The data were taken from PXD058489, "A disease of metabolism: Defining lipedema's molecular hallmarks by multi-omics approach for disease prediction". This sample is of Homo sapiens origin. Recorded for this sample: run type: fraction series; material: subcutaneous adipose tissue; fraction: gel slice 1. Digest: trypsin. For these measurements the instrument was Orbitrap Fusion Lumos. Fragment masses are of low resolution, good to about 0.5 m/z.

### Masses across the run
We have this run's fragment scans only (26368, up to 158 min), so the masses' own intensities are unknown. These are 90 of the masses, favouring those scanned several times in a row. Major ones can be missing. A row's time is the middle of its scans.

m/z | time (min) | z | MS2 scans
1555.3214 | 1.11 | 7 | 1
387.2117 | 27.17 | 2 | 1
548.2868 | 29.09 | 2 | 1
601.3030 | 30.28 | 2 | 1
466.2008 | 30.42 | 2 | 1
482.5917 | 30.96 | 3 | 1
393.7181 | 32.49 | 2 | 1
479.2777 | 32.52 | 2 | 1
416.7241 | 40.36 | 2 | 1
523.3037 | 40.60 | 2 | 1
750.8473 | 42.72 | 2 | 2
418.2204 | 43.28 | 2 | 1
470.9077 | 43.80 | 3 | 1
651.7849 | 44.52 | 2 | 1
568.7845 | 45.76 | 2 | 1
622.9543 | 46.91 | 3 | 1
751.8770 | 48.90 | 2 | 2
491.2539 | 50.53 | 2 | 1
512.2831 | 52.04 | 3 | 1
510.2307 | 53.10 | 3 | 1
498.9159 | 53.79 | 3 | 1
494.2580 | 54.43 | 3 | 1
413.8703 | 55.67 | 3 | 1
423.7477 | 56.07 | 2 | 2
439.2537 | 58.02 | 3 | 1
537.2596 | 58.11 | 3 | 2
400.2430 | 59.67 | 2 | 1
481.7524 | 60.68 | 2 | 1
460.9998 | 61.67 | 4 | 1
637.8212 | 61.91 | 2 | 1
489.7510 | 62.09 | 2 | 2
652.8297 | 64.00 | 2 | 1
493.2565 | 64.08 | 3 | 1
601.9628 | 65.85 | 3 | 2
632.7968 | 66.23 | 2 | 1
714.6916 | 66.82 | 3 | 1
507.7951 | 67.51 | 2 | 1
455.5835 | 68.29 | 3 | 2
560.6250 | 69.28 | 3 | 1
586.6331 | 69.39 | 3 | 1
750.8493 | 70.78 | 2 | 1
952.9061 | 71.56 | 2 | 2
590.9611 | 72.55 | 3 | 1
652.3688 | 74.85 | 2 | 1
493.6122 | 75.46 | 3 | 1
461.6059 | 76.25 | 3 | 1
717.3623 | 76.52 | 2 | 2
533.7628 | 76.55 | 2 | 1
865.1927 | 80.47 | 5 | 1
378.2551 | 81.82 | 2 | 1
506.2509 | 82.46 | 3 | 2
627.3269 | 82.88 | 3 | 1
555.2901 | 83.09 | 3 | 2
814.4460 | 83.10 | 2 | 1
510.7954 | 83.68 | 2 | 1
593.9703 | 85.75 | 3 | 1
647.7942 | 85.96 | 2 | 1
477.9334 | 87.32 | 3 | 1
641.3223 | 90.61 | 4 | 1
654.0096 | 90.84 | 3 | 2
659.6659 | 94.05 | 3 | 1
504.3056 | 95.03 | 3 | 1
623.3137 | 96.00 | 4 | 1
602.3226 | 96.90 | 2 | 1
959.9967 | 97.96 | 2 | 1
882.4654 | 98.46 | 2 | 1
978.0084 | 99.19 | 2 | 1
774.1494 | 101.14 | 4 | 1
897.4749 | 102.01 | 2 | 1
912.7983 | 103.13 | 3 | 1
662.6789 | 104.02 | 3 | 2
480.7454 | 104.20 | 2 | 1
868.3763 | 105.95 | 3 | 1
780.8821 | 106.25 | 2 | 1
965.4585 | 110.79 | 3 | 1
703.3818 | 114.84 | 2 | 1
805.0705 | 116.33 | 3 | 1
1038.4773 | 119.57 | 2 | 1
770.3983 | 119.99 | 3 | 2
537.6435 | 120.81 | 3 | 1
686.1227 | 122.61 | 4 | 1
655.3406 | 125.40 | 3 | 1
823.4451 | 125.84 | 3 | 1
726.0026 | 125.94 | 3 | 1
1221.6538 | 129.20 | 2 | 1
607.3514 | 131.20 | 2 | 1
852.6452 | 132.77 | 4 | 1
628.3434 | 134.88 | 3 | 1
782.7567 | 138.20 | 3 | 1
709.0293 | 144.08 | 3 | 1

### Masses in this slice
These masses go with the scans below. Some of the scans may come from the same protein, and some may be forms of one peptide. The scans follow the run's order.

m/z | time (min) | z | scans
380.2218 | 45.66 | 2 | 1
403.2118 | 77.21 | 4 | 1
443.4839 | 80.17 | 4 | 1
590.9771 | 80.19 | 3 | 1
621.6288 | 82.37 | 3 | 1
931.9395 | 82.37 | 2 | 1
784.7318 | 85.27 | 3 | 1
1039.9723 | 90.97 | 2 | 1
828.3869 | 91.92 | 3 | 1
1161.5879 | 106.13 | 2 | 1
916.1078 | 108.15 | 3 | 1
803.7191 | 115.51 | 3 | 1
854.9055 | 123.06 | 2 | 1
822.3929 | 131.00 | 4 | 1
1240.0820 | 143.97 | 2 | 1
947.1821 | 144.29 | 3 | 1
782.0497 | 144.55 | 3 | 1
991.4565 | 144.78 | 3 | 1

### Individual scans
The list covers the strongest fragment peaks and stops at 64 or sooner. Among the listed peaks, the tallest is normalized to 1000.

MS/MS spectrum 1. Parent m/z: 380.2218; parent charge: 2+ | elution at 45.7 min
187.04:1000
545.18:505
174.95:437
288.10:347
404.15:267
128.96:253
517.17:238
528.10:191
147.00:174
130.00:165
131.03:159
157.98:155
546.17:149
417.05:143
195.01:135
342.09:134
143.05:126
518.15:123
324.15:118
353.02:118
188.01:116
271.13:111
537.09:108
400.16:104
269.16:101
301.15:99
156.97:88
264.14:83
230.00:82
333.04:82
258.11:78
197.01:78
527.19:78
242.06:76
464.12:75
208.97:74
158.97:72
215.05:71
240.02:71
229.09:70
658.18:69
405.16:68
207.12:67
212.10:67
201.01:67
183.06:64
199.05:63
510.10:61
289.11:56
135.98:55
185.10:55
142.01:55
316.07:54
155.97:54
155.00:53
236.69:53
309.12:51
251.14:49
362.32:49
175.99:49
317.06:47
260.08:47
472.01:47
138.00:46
Best match: ADTLALR
ID confidence: 40%
Runners-up: none
Source protein: 5-phosphohydroxy-L-lysine phospho-lyase (PHYKPL, Q8IUZ5), if the peptide is right
Peak assignments: 174.95 (y1 +R); 187.04 (b2 +AD); 156.97 (y1-H2O); 157.98 (y1-NH3); 342.09 (y3-NH3); 260.08 (a3); 288.10 (y2 or b3)

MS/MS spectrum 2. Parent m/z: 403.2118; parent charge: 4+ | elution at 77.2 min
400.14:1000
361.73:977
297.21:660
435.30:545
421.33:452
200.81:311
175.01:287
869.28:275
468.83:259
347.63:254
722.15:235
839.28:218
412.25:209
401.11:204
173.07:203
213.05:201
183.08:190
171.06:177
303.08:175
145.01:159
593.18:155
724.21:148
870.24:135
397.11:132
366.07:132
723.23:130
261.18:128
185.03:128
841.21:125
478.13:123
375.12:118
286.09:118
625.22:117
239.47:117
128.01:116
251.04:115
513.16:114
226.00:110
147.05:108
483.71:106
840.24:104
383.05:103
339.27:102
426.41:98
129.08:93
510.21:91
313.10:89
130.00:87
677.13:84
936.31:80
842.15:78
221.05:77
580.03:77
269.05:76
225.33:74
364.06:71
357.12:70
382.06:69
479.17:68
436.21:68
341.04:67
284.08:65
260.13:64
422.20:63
Best match: RLAHDEFPMLPQR
ID confidence: 99%
Runners-up: none
Source protein: Spectrin alpha chain, erythrocytic 1 (SPTA1, P02549)
Peak assignments: 175.01 (y1 +R); 303.08 (y2 +Q); 400.14 (y3 +P); 200.81 (y3++); 513.16 (y4 +L); 341.04 (b3 +RLA); 171.06 (b3++); 478.13 (b4 +H); 239.47 (b4++); 593.18 (b5 +D); 297.21 (b5++); 361.73 (b6++ +E); 869.28 (b7 +F); 435.30 (b7++); 483.71 (b8++ +P); 286.09 (y2-NH3); 382.06 (y3-H2O); 383.05 (y3-NH3); 313.10 (a3); 401.11 (y3 13C); 870.24 (b7 13C)

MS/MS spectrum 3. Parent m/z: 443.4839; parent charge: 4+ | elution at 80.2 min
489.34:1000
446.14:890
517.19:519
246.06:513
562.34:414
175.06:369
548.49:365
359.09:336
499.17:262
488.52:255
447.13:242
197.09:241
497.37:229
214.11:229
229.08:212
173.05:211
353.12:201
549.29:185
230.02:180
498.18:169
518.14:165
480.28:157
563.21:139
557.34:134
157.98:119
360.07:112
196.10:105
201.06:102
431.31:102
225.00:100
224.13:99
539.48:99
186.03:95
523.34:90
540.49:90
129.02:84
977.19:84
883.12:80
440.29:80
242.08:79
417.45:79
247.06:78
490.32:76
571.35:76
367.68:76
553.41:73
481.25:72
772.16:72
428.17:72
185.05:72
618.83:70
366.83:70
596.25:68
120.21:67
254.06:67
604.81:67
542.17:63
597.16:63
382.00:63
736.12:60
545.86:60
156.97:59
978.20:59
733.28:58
Best match: QLQKDHEDFLASLAR
ID confidence: 99%
Runners-up: none
Source protein: Spectrin alpha chain, erythrocytic 1 (SPTA1, P02549)
Peak assignments: 175.06 (y1 +R); 246.06 (y2 +A); 359.09 (y3 +L); 446.14 (y4 +S); 517.19 (y5 +A); 548.49 (y14+++); 242.08 (b2 +QL); 440.29 (b7++); 156.97 (y1-H2O); 157.98 (y1-NH3); 229.08 (y2-NH3); 428.17 (y4-H2O); 499.17 (y5-H2O); 225.00 (b2-NH3); 353.12 (b3-NH3); 480.28 (b4-H2O); 596.25 (b5-NH3); 733.28 (b6-NH3); 431.31 (b7-H2O++); 562.34 (b9-H2O++); 618.83 (b10-H2O++); 214.11 (a2); 224.13 (b2-H2O or y4++); 360.07 (y3 13C); 447.13 (y4 13C); 518.14 (y5 13C)

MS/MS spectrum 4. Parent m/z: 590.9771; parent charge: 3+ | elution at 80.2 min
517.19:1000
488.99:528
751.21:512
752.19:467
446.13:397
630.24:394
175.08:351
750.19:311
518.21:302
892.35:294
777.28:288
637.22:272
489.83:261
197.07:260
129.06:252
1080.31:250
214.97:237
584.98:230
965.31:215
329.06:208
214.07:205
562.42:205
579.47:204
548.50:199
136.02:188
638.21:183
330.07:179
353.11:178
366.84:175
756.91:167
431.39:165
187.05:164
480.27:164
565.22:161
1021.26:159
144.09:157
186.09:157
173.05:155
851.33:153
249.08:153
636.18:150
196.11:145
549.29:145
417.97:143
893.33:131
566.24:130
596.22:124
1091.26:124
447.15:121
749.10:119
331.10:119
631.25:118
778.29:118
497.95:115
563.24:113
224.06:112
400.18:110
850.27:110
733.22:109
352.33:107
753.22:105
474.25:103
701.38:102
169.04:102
The same neutral mass as scan 3, at another charge and at about the same time. Recurring here: that scan's y1, y4, y5 and y14+++.
Best match: QLQKDHEDFLASLAR
ID confidence: 99%
Runners-up: none
Source protein: Spectrin alpha chain, erythrocytic 1 (SPTA1, P02549)
Peak assignments: 175.08 (y1 +R); 446.13 (y4 +SLA); 517.19 (y5 +A); 630.24 (y6 +L); 777.28 (y7 +F); 892.35 (y8 +D); 637.22 (y11++ +DHE); 701.38 (y12++ +K); 548.50 (y14+++ +LQ); 750.19 (b6); 497.95 (b8++ +ED); 224.06 (b2-H2O); 596.22 (b5-NH3); 733.22 (b6-NH3); 214.07 (a2); 584.98 (precursor-H2O+++); 447.15 (y4 13C); 518.21 (y5 13C); 631.25 (y6 13C); 778.29 (y7 13C); 893.33 (y8 13C)

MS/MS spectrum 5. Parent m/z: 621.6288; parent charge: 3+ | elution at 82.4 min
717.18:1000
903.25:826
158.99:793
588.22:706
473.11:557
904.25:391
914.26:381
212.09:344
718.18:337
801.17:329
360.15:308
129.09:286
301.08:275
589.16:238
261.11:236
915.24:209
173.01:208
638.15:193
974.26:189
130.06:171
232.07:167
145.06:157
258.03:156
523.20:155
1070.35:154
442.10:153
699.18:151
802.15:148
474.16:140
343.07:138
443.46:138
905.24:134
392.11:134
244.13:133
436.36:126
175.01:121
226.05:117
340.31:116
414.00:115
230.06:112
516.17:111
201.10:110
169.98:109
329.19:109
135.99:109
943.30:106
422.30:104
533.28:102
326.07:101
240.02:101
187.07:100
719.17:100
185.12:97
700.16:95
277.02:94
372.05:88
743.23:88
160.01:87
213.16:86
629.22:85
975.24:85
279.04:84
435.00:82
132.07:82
Best match: QKM[+15.9949]ELNEAWEDLQGR
ID confidence: 99%
Runners-up: none
Source protein: Spectrin alpha chain, erythrocytic 1 (SPTA1, P02549)
Peak assignments: 175.01 (y1 +R); 232.07 (y2 +G); 360.15 (y3 +Q); 473.11 (y4 +L); 588.22 (y5 +D); 717.18 (y6 +E); 903.25 (y7 +W); 974.26 (y8 +A); 129.09 (b2++ +QK); 533.28 (b4 +M[+15.9949]E); 638.15 (b10++); 343.07 (y3-NH3); 699.18 (y6-H2O); 240.02 (b2-NH3); 629.22 (b5-NH3 or b10-H2O++); 743.23 (b6-NH3 or b12-H2O++); 158.99 (immonium W); 474.16 (y4 13C); 589.16 (y5 13C); 718.18 (y6 13C); 904.25 (y7 13C); 975.24 (y8 13C)

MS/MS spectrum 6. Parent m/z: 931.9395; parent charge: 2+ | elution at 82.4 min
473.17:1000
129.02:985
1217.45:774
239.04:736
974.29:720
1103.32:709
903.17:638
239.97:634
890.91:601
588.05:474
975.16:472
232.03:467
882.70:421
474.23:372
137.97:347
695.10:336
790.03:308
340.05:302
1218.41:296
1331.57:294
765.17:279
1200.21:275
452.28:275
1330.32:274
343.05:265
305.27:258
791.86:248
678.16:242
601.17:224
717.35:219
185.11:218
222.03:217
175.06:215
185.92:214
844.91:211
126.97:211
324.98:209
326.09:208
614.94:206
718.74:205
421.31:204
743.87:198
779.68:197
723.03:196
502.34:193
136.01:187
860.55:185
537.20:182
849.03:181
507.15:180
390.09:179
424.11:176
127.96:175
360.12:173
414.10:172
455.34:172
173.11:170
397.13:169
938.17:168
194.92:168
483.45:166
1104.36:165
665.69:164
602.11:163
Same neutral mass as scan 5, at another charge and at about the same time. Recurring here: scan 5's y1, y2, y3, y4, y5, y6, y7 and y8.
Best match: QKM[+15.9949]ELNEAWEDLQGR
ID confidence: 99%
Runners-up: none
Source protein: Spectrin alpha chain, erythrocytic 1 (SPTA1, P02549)
Peak assignments: 175.06 (y1 +R); 232.03 (y2 +G); 360.12 (y3 +Q); 473.17 (y4 +L); 588.05 (y5 +D); 717.35 (y6 +E); 903.17 (y7 +W); 452.28 (y7++); 974.29 (y8 +A); 1103.32 (y9 +E); 1217.45 (y10 +N); 1330.32 (y11 +L); 665.69 (y11++); 844.91 (b14++); 343.05 (y3-NH3); 239.04 (b2-H2O); 474.23 (y4 13C); 975.16 (y8 13C); 1104.36 (y9 13C); 1218.41 (y10 13C)

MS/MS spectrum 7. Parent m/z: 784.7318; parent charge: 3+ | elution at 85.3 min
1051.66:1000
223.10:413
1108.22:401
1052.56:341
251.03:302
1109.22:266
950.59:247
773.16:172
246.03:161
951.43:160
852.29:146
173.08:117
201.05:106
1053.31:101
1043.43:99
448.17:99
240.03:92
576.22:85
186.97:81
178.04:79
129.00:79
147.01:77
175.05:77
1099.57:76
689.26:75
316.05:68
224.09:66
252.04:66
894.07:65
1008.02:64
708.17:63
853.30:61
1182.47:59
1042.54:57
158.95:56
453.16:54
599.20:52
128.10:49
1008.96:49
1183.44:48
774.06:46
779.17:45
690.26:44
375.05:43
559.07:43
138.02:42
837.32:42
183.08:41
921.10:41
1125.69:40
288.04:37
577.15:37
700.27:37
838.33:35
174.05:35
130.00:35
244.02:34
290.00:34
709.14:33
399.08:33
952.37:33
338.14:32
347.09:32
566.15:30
Best match: HLSDIIEEREQELQKEEAR
ID confidence: 99%
Runners-up: none
Source protein: Spectrin alpha chain, erythrocytic 1 (SPTA1, P02549)
Peak assignments: 175.05 (y1 +R); 246.03 (y2 +A); 375.05 (y3 +E); 773.16 (y12++); 837.32 (y13++ +E); 894.07 (y14++ +I); 950.59 (y15++ +I); 1008.02 (y16++ +D); 1051.66 (y17++ +S); 1108.22 (y18++ +L); 251.03 (b2 +HL); 338.14 (b3 +S); 453.16 (b4 +D); 566.15 (b5 +I); 223.10 (a2); 852.29 (b14-NH3++ or b14-H2O++)

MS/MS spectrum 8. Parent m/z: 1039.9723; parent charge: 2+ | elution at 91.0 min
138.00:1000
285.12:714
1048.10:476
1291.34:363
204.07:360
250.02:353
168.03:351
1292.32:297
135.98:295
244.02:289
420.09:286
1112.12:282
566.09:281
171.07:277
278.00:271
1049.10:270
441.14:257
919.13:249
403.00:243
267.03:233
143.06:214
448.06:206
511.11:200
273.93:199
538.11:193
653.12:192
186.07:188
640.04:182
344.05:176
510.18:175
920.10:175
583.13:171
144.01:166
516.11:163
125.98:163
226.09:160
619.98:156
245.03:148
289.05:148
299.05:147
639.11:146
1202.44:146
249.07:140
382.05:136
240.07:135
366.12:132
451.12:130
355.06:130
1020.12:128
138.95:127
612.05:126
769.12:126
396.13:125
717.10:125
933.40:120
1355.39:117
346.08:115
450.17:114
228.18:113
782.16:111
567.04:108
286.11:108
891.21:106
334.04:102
Best match: GLNYYLPM[+15.9949]VEEDEHEPK
ID confidence: 90%
Runners-up: none
Source protein: Spectrin alpha chain, erythrocytic 1 (SPTA1, P02549)
Peak assignments: 244.02 (y2 +PK); 510.18 (y4 +HE); 639.11 (y5 +E); 1355.39 (y11); 171.07 (b2 +GL); 285.12 (b3 +N); 448.06 (b4 +Y); 226.09 (y2-H2O); 355.06 (y3-H2O); 267.03 (b3-H2O); 143.06 (a2); 420.09 (a4); 583.13 (a5); 135.98 (immonium Y)

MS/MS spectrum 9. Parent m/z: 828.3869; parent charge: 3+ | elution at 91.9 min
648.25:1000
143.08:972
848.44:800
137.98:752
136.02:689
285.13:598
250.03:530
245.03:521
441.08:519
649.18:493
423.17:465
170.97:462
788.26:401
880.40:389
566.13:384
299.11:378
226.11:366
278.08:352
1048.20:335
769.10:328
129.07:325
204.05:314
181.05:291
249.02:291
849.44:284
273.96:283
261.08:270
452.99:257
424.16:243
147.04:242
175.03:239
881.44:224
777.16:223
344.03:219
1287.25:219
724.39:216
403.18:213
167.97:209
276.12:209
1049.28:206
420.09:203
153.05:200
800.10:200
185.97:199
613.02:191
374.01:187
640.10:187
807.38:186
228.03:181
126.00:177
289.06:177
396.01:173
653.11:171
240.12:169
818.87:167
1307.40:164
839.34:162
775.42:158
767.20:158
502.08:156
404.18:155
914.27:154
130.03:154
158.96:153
Against scan 8, the neutral mass is about 404.21 Da heavier. The peaks in common include scan 8's b2 and b3. Shifted by that mass: scan 8's y2 to 648.25 (y5 here), y4 to 914.27 (y7 here).
Best match: GLNYYLPM[+15.9949]VEEDEHEPKFEK
ID confidence: 99%
Runners-up: none
Source protein: Spectrin alpha chain, erythrocytic 1 (SPTA1, P02549)
Peak assignments: 147.04 (y1 +K); 276.12 (y2 +E); 423.17 (y3 +F); 648.25 (y5 +PK); 777.16 (y6 +E); 914.27 (y7 +H); 880.40 (y14++); 170.97 (b2 +GL); 285.13 (b3 +N); 724.39 (b6 +YYL); 129.07 (y1-H2O); 153.05 (b2-H2O); 143.08 (a2); 420.09 (a4); 136.02 (immonium Y); 649.18 (y5 13C)

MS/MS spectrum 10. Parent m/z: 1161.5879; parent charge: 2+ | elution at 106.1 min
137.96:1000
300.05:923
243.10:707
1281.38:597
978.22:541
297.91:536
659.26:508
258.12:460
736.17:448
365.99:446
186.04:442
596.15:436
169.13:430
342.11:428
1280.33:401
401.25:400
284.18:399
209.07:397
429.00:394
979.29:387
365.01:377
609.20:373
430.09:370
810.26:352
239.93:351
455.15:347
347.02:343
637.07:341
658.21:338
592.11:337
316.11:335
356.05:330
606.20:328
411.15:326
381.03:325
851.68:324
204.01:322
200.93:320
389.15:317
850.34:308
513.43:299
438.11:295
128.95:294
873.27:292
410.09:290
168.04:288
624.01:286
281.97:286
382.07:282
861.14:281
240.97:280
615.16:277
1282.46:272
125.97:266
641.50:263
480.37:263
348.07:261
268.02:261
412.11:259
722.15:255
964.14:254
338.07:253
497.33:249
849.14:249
Best match: LEGELVAHEPAIQNVLDM[+15.9949]AEK
ID confidence: 99%
Runners-up: none
Source protein: Spectrin alpha chain, erythrocytic 1 (SPTA1, P02549)
Peak assignments: 347.02 (y3 +AEK); 609.20 (y5 +DM[+15.9949]); 722.15 (y6 +L); 243.10 (b2 +LE); 300.05 (b3 +G); 429.00 (b4 +E); 128.95 (y1-H2O); 281.97 (b3-H2O); 411.15 (b4-H2O)

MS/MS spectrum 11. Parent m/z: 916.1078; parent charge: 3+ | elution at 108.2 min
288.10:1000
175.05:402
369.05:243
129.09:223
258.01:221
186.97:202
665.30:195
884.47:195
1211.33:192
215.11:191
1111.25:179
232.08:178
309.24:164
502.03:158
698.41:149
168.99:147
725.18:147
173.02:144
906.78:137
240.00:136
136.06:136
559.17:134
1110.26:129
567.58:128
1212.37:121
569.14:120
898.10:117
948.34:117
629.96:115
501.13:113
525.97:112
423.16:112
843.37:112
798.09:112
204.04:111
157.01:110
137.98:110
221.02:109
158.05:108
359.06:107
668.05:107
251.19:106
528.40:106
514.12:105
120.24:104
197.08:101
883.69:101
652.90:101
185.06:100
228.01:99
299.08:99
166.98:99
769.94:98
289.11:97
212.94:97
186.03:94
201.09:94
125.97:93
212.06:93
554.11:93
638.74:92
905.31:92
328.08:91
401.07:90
Best match: EGAFDGAASVQELM[+15.9949]LTGNQLETVHGR
ID confidence: 90%
Runners-up: none
Source protein: Slit homolog 3 protein (SLIT3, O75094)
Peak assignments: 175.05 (y1 +R); 232.08 (y2 +G); 369.05 (y3 +H); 185.06 (y3++); 569.14 (y5 +TV); 698.41 (y6 +E); 186.97 (b2 +EG); 258.01 (b3 +A); 905.31 (b10); 638.74 (b13++ +QEL); 157.01 (y1-H2O); 168.99 (b2-H2O); 240.00 (b3-H2O); 559.17 (b6-H2O)

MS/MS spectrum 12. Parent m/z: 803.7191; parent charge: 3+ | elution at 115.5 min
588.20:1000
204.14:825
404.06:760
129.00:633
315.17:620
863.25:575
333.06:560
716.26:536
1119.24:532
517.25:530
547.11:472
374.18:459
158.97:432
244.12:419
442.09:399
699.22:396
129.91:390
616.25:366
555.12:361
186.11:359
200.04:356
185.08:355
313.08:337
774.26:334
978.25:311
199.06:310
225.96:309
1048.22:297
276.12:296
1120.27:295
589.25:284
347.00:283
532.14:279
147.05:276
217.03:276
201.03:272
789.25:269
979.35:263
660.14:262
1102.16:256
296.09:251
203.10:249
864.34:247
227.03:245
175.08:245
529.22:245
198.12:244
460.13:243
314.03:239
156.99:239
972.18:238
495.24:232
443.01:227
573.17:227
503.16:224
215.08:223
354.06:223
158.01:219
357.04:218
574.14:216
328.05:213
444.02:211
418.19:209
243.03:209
Best match: ESENIKSSDEIENAFQALAEGK
ID confidence: 99%
Runners-up: none
Source protein: Spectrin alpha chain, erythrocytic 1 (SPTA1, P02549)
Peak assignments: 147.05 (y1 +K); 204.14 (y2 +G); 333.06 (y3 +E); 404.06 (y4 +A); 517.25 (y5 +L); 588.20 (y6 +A); 716.26 (y7 +Q); 863.25 (y8 +F); 1048.22 (y10 +NA); 217.03 (b2 +ES); 460.13 (b4 +EN); 573.17 (b5 +I); 1119.24 (b10); 774.26 (b14++); 129.00 (y1-H2O); 328.05 (b3-H2O); 555.12 (b5-H2O); 864.34 (y8 13C); 1120.27 (b10 13C)

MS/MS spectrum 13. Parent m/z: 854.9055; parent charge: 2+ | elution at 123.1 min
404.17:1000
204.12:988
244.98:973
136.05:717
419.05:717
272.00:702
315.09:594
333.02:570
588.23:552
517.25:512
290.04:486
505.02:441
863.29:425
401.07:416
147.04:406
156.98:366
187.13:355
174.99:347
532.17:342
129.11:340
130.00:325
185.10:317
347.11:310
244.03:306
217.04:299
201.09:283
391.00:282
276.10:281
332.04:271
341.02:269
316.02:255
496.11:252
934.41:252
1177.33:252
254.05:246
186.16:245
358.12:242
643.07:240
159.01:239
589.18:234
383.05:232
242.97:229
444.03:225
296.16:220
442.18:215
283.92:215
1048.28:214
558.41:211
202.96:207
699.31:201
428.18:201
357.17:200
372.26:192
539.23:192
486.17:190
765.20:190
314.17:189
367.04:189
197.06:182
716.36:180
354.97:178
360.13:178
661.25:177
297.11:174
Relative to scan 12, this peptide measures about 700.34 Da lighter. Recurring here: scan 12's y2, y3, y4, y5, y6, y7 and y8. Shifted by that mass: that scan's b10 to 419.05 (b4 here).
Best match: SSDEIENAFQALAEGK
ID confidence: 99%
Runners-up: none
Source protein: Spectrin alpha chain, erythrocytic 1 (SPTA1, P02549)
Peak assignments: 204.12 (y2 +GK); 333.02 (y3 +E); 404.17 (y4 +A); 517.25 (y5 +L); 588.23 (y6 +A); 716.36 (y7 +Q); 863.29 (y8 +F); 934.41 (y9 +A); 174.99 (b2 +SS); 290.04 (b3 +D); 419.05 (b4 +E); 532.17 (b5 +I); 661.25 (b6 +E); 129.11 (y1-H2O); 699.31 (y7-NH3); 156.98 (b2-H2O); 272.00 (b3-H2O); 401.07 (b4-H2O); 391.00 (a4); 147.04 (y1 or a2); 589.18 (y6 13C)

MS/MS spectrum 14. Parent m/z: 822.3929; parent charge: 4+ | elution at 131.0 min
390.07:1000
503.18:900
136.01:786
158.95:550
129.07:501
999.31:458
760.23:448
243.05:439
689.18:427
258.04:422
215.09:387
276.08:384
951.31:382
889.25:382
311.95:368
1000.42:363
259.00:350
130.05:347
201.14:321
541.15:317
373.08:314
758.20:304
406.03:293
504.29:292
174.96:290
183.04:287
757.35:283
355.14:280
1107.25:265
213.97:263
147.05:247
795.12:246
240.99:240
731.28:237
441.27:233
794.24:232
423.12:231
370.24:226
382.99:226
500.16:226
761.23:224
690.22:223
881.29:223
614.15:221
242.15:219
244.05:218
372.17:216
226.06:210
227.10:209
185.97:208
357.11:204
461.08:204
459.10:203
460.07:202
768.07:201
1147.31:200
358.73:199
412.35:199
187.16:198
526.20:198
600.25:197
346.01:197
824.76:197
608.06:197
Best match: GLKLEESLEYLQFM[+15.9949]QNAEEEEAWINEK
ID confidence: 99%
Runners-up: none
Source protein: Spectrin alpha chain, erythrocytic 1 (SPTA1, P02549)
Peak assignments: 147.05 (y1 +K); 276.08 (y2 +E); 390.07 (y3 +N); 503.18 (y4 +I); 689.18 (y5 +W); 760.23 (y6 +A); 889.25 (y7 +E); 1147.31 (y9 +EE); 731.28 (y12++ +NAE); 795.12 (y13++ +Q); 541.15 (b5); 757.35 (b7 +ES); 999.31 (b9 +LE); 500.16 (b9++); 136.01 (immonium Y); 158.95 (immonium W); 504.29 (y4 13C); 690.22 (y5 13C); 761.23 (y6 13C); 1000.42 (b9 13C)

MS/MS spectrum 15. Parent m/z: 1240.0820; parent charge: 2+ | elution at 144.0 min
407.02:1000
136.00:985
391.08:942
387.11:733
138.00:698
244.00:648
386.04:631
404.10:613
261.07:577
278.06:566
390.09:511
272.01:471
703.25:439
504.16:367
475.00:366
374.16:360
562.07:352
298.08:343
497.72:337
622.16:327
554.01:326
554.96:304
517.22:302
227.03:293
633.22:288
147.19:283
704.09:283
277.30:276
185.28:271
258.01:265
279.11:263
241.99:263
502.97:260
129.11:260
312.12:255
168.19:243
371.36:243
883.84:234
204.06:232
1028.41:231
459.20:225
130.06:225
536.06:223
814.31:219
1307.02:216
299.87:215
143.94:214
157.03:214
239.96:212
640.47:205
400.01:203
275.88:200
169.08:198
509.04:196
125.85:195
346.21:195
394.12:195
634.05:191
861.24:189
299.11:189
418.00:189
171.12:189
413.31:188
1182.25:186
Best match: YNEFLLAYEAGDM[+15.9949]LEWIQEK with an M+1 precursor
ID confidence: 99%
Runners-up: none
Source protein: Spectrin alpha chain, erythrocytic 1 (SPTA1, P02549)
Peak assignments: 404.10 (y3 +QEK); 517.22 (y4 +I); 703.25 (y5 +W); 633.22 (y10++); 278.06 (b2 +YN); 407.02 (b3 +E); 554.01 (b4 +F); 258.01 (y2-H2O); 387.11 (y3-NH3); 261.07 (b2-NH3); 390.09 (b3-NH3); 536.06 (b4-H2O); 814.31 (y6-H2O or y13++)

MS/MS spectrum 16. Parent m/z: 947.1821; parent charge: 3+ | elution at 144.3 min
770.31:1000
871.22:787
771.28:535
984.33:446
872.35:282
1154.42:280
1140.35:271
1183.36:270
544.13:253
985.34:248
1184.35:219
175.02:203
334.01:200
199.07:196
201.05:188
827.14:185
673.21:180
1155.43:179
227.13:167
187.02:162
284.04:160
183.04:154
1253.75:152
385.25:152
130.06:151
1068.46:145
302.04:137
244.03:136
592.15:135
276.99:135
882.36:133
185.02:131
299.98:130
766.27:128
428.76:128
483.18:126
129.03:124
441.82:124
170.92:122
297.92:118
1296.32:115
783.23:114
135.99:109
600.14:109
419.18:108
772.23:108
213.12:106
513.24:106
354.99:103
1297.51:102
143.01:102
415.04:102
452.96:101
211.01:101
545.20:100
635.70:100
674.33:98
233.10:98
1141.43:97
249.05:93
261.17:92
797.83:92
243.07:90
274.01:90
Best match: LRDINK[+43.0058]VADDLLFEGLLTPEGAQIR
ID confidence: 90%
Runners-up: none
Source protein: Spectrin alpha chain, erythrocytic 1 (SPTA1, P02549)
Peak assignments: 175.02 (y1 +R); 244.03 (y4++ +AQI); 544.13 (y5 +G); 673.21 (y6 +E); 770.31 (y7 +P); 871.22 (y8 +T); 984.33 (y9 +L); 1154.42 (y11 +GL); 783.23 (b6); 882.36 (b7 +V); 441.82 (b7++); 1068.46 (b9 +AD); 1183.36 (b10 +D); 592.15 (b10++); 1296.32 (b11 +L); 766.27 (b6-NH3 or b20+++); 545.20 (y5 13C); 674.33 (y6 13C); 771.28 (y7 13C); 872.35 (y8 13C); 985.34 (y9 13C); 1155.43 (y11 13C); 1184.35 (b10 13C); 1297.51 (b11 13C)

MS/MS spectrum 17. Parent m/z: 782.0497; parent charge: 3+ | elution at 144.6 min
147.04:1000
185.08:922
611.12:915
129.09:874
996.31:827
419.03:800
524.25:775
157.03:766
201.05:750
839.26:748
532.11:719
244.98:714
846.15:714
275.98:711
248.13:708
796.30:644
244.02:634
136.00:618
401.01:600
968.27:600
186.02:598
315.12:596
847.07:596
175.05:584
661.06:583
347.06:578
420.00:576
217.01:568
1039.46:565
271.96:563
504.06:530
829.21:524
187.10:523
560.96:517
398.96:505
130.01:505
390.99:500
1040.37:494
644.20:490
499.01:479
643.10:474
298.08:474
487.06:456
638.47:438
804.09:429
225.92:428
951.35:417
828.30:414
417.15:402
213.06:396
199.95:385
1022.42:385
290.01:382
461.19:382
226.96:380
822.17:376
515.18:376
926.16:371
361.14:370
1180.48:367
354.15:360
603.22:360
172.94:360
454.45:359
Relative to scan 13, this peptide measures about 635.33 Da heavier. Shared peaks include scan 13's b2, b3, b4, b5 and b6. Moved by the same mass: that scan's y2 to 839.26 (y7 here), y3 to 968.27 (y8 here), y4 to 1039.46 (y9 here).
Best match: SSDEIENAFQALAEGK[+43.0058]SYITK
ID confidence: 90%
Runners-up: none
Source protein: Spectrin alpha chain, erythrocytic 1 (SPTA1, P02549)
Peak assignments: 147.04 (y1 +K); 248.13 (y2 +T); 361.14 (y3 +I); 524.25 (y4 +Y); 611.12 (y5 +S); 839.26 (y7 +GK[+43.0058]); 968.27 (y8 +E); 1039.46 (y9 +A); 175.05 (b2 +SS); 290.01 (b3 +D); 419.03 (b4 +E); 532.11 (b5 +I); 661.06 (b6 +E); 846.15 (b8 +NA); 136.00 (immonium Y)

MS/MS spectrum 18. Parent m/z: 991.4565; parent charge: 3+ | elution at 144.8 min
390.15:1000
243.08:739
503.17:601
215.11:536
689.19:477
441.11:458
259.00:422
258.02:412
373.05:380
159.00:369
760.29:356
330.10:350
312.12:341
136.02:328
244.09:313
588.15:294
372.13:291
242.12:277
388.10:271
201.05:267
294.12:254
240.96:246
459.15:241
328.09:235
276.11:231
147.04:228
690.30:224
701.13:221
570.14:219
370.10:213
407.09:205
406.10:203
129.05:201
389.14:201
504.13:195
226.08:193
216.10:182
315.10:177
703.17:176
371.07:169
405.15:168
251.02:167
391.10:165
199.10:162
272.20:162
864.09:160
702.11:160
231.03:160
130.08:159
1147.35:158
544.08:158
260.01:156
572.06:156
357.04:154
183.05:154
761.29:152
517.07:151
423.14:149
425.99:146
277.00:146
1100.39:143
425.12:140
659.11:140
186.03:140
Compared with scan 14, this peptide measures about 314.19 Da lighter. Shared peaks include scan 14's y1, y2, y3, y4, y5, y6 and y9.
Best match: LEESLEYLQFMQNAEEEEAWINEK
ID confidence: 99%
Runners-up: none
Source protein: Spectrin alpha chain, erythrocytic 1 (SPTA1, P02549)
Peak assignments: 147.04 (y1 +K); 276.11 (y2 +E); 390.15 (y3 +N); 503.17 (y4 +I); 689.19 (y5 +W); 760.29 (y6 +A); 1147.35 (y9 +EEE); 243.08 (b2 +LE); 372.13 (b3 +E); 459.15 (b4 +S); 129.05 (y1-H2O); 441.11 (b4-H2O); 215.11 (a2); 136.02 (immonium Y); 159.00 (immonium W); 391.10 (y3 13C); 504.13 (y4 13C); 690.30 (y5 13C); 761.29 (y6 13C)

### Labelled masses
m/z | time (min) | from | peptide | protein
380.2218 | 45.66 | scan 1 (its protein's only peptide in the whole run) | ADTLALR (only a guess) | PHYKPL, if the peptide is right (rests on one peptide)
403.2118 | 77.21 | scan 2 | RLAHDEFPMLPQR | SPTA1
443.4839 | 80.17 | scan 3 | QLQKDHEDFLASLAR | SPTA1
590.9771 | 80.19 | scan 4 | QLQKDHEDFLASLAR | SPTA1
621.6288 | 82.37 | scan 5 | QKM[+15.9949]ELNEAWEDLQGR | SPTA1
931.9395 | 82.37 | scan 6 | QKM[+15.9949]ELNEAWEDLQGR | SPTA1
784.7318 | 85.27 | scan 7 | HLSDIIEEREQELQKEEAR | SPTA1
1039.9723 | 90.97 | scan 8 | GLNYYLPM[+15.9949]VEEDEHEPK | SPTA1
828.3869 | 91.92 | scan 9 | GLNYYLPM[+15.9949]VEEDEHEPKFEK | SPTA1
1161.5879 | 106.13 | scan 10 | LEGELVAHEPAIQNVLDM[+15.9949]AEK | SPTA1
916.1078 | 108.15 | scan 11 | EGAFDGAASVQELM[+15.9949]LTGNQLETVHGR | SLIT3
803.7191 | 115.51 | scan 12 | ESENIKSSDEIENAFQALAEGK | SPTA1
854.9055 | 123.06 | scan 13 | SSDEIENAFQALAEGK | SPTA1
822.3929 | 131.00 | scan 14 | GLKLEESLEYLQFM[+15.9949]QNAEEEEAWINEK | SPTA1
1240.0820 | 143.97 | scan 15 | YNEFLLAYEAGDM[+15.9949]LEWIQEK with an M+1 precursor | SPTA1
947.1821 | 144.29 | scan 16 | LRDINK[+43.0058]VADDLLFEGLLTPEGAQIR | SPTA1
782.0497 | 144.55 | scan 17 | SSDEIENAFQALAEGK[+43.0058]SYITK | SPTA1
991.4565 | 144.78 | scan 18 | LEESLEYLQFMQNAEEEEAWINEK | SPTA1

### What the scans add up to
- Scans 2, 3, 4, 5, 6, 7, 8, 9, 10, 12, 13, 14, 15, 16, 17 and 18: 14 peptides of Spectrin alpha chain, erythrocytic 1 (SPTA1, P02549). These scans cover residues 1033-1045, 1082-1101, 1134-1158, 1263-1277, 1758-1778, 1812-1838, 2080-2094, 2133-2151, 2302-2321 and 2347-2373 of its 2419 residues.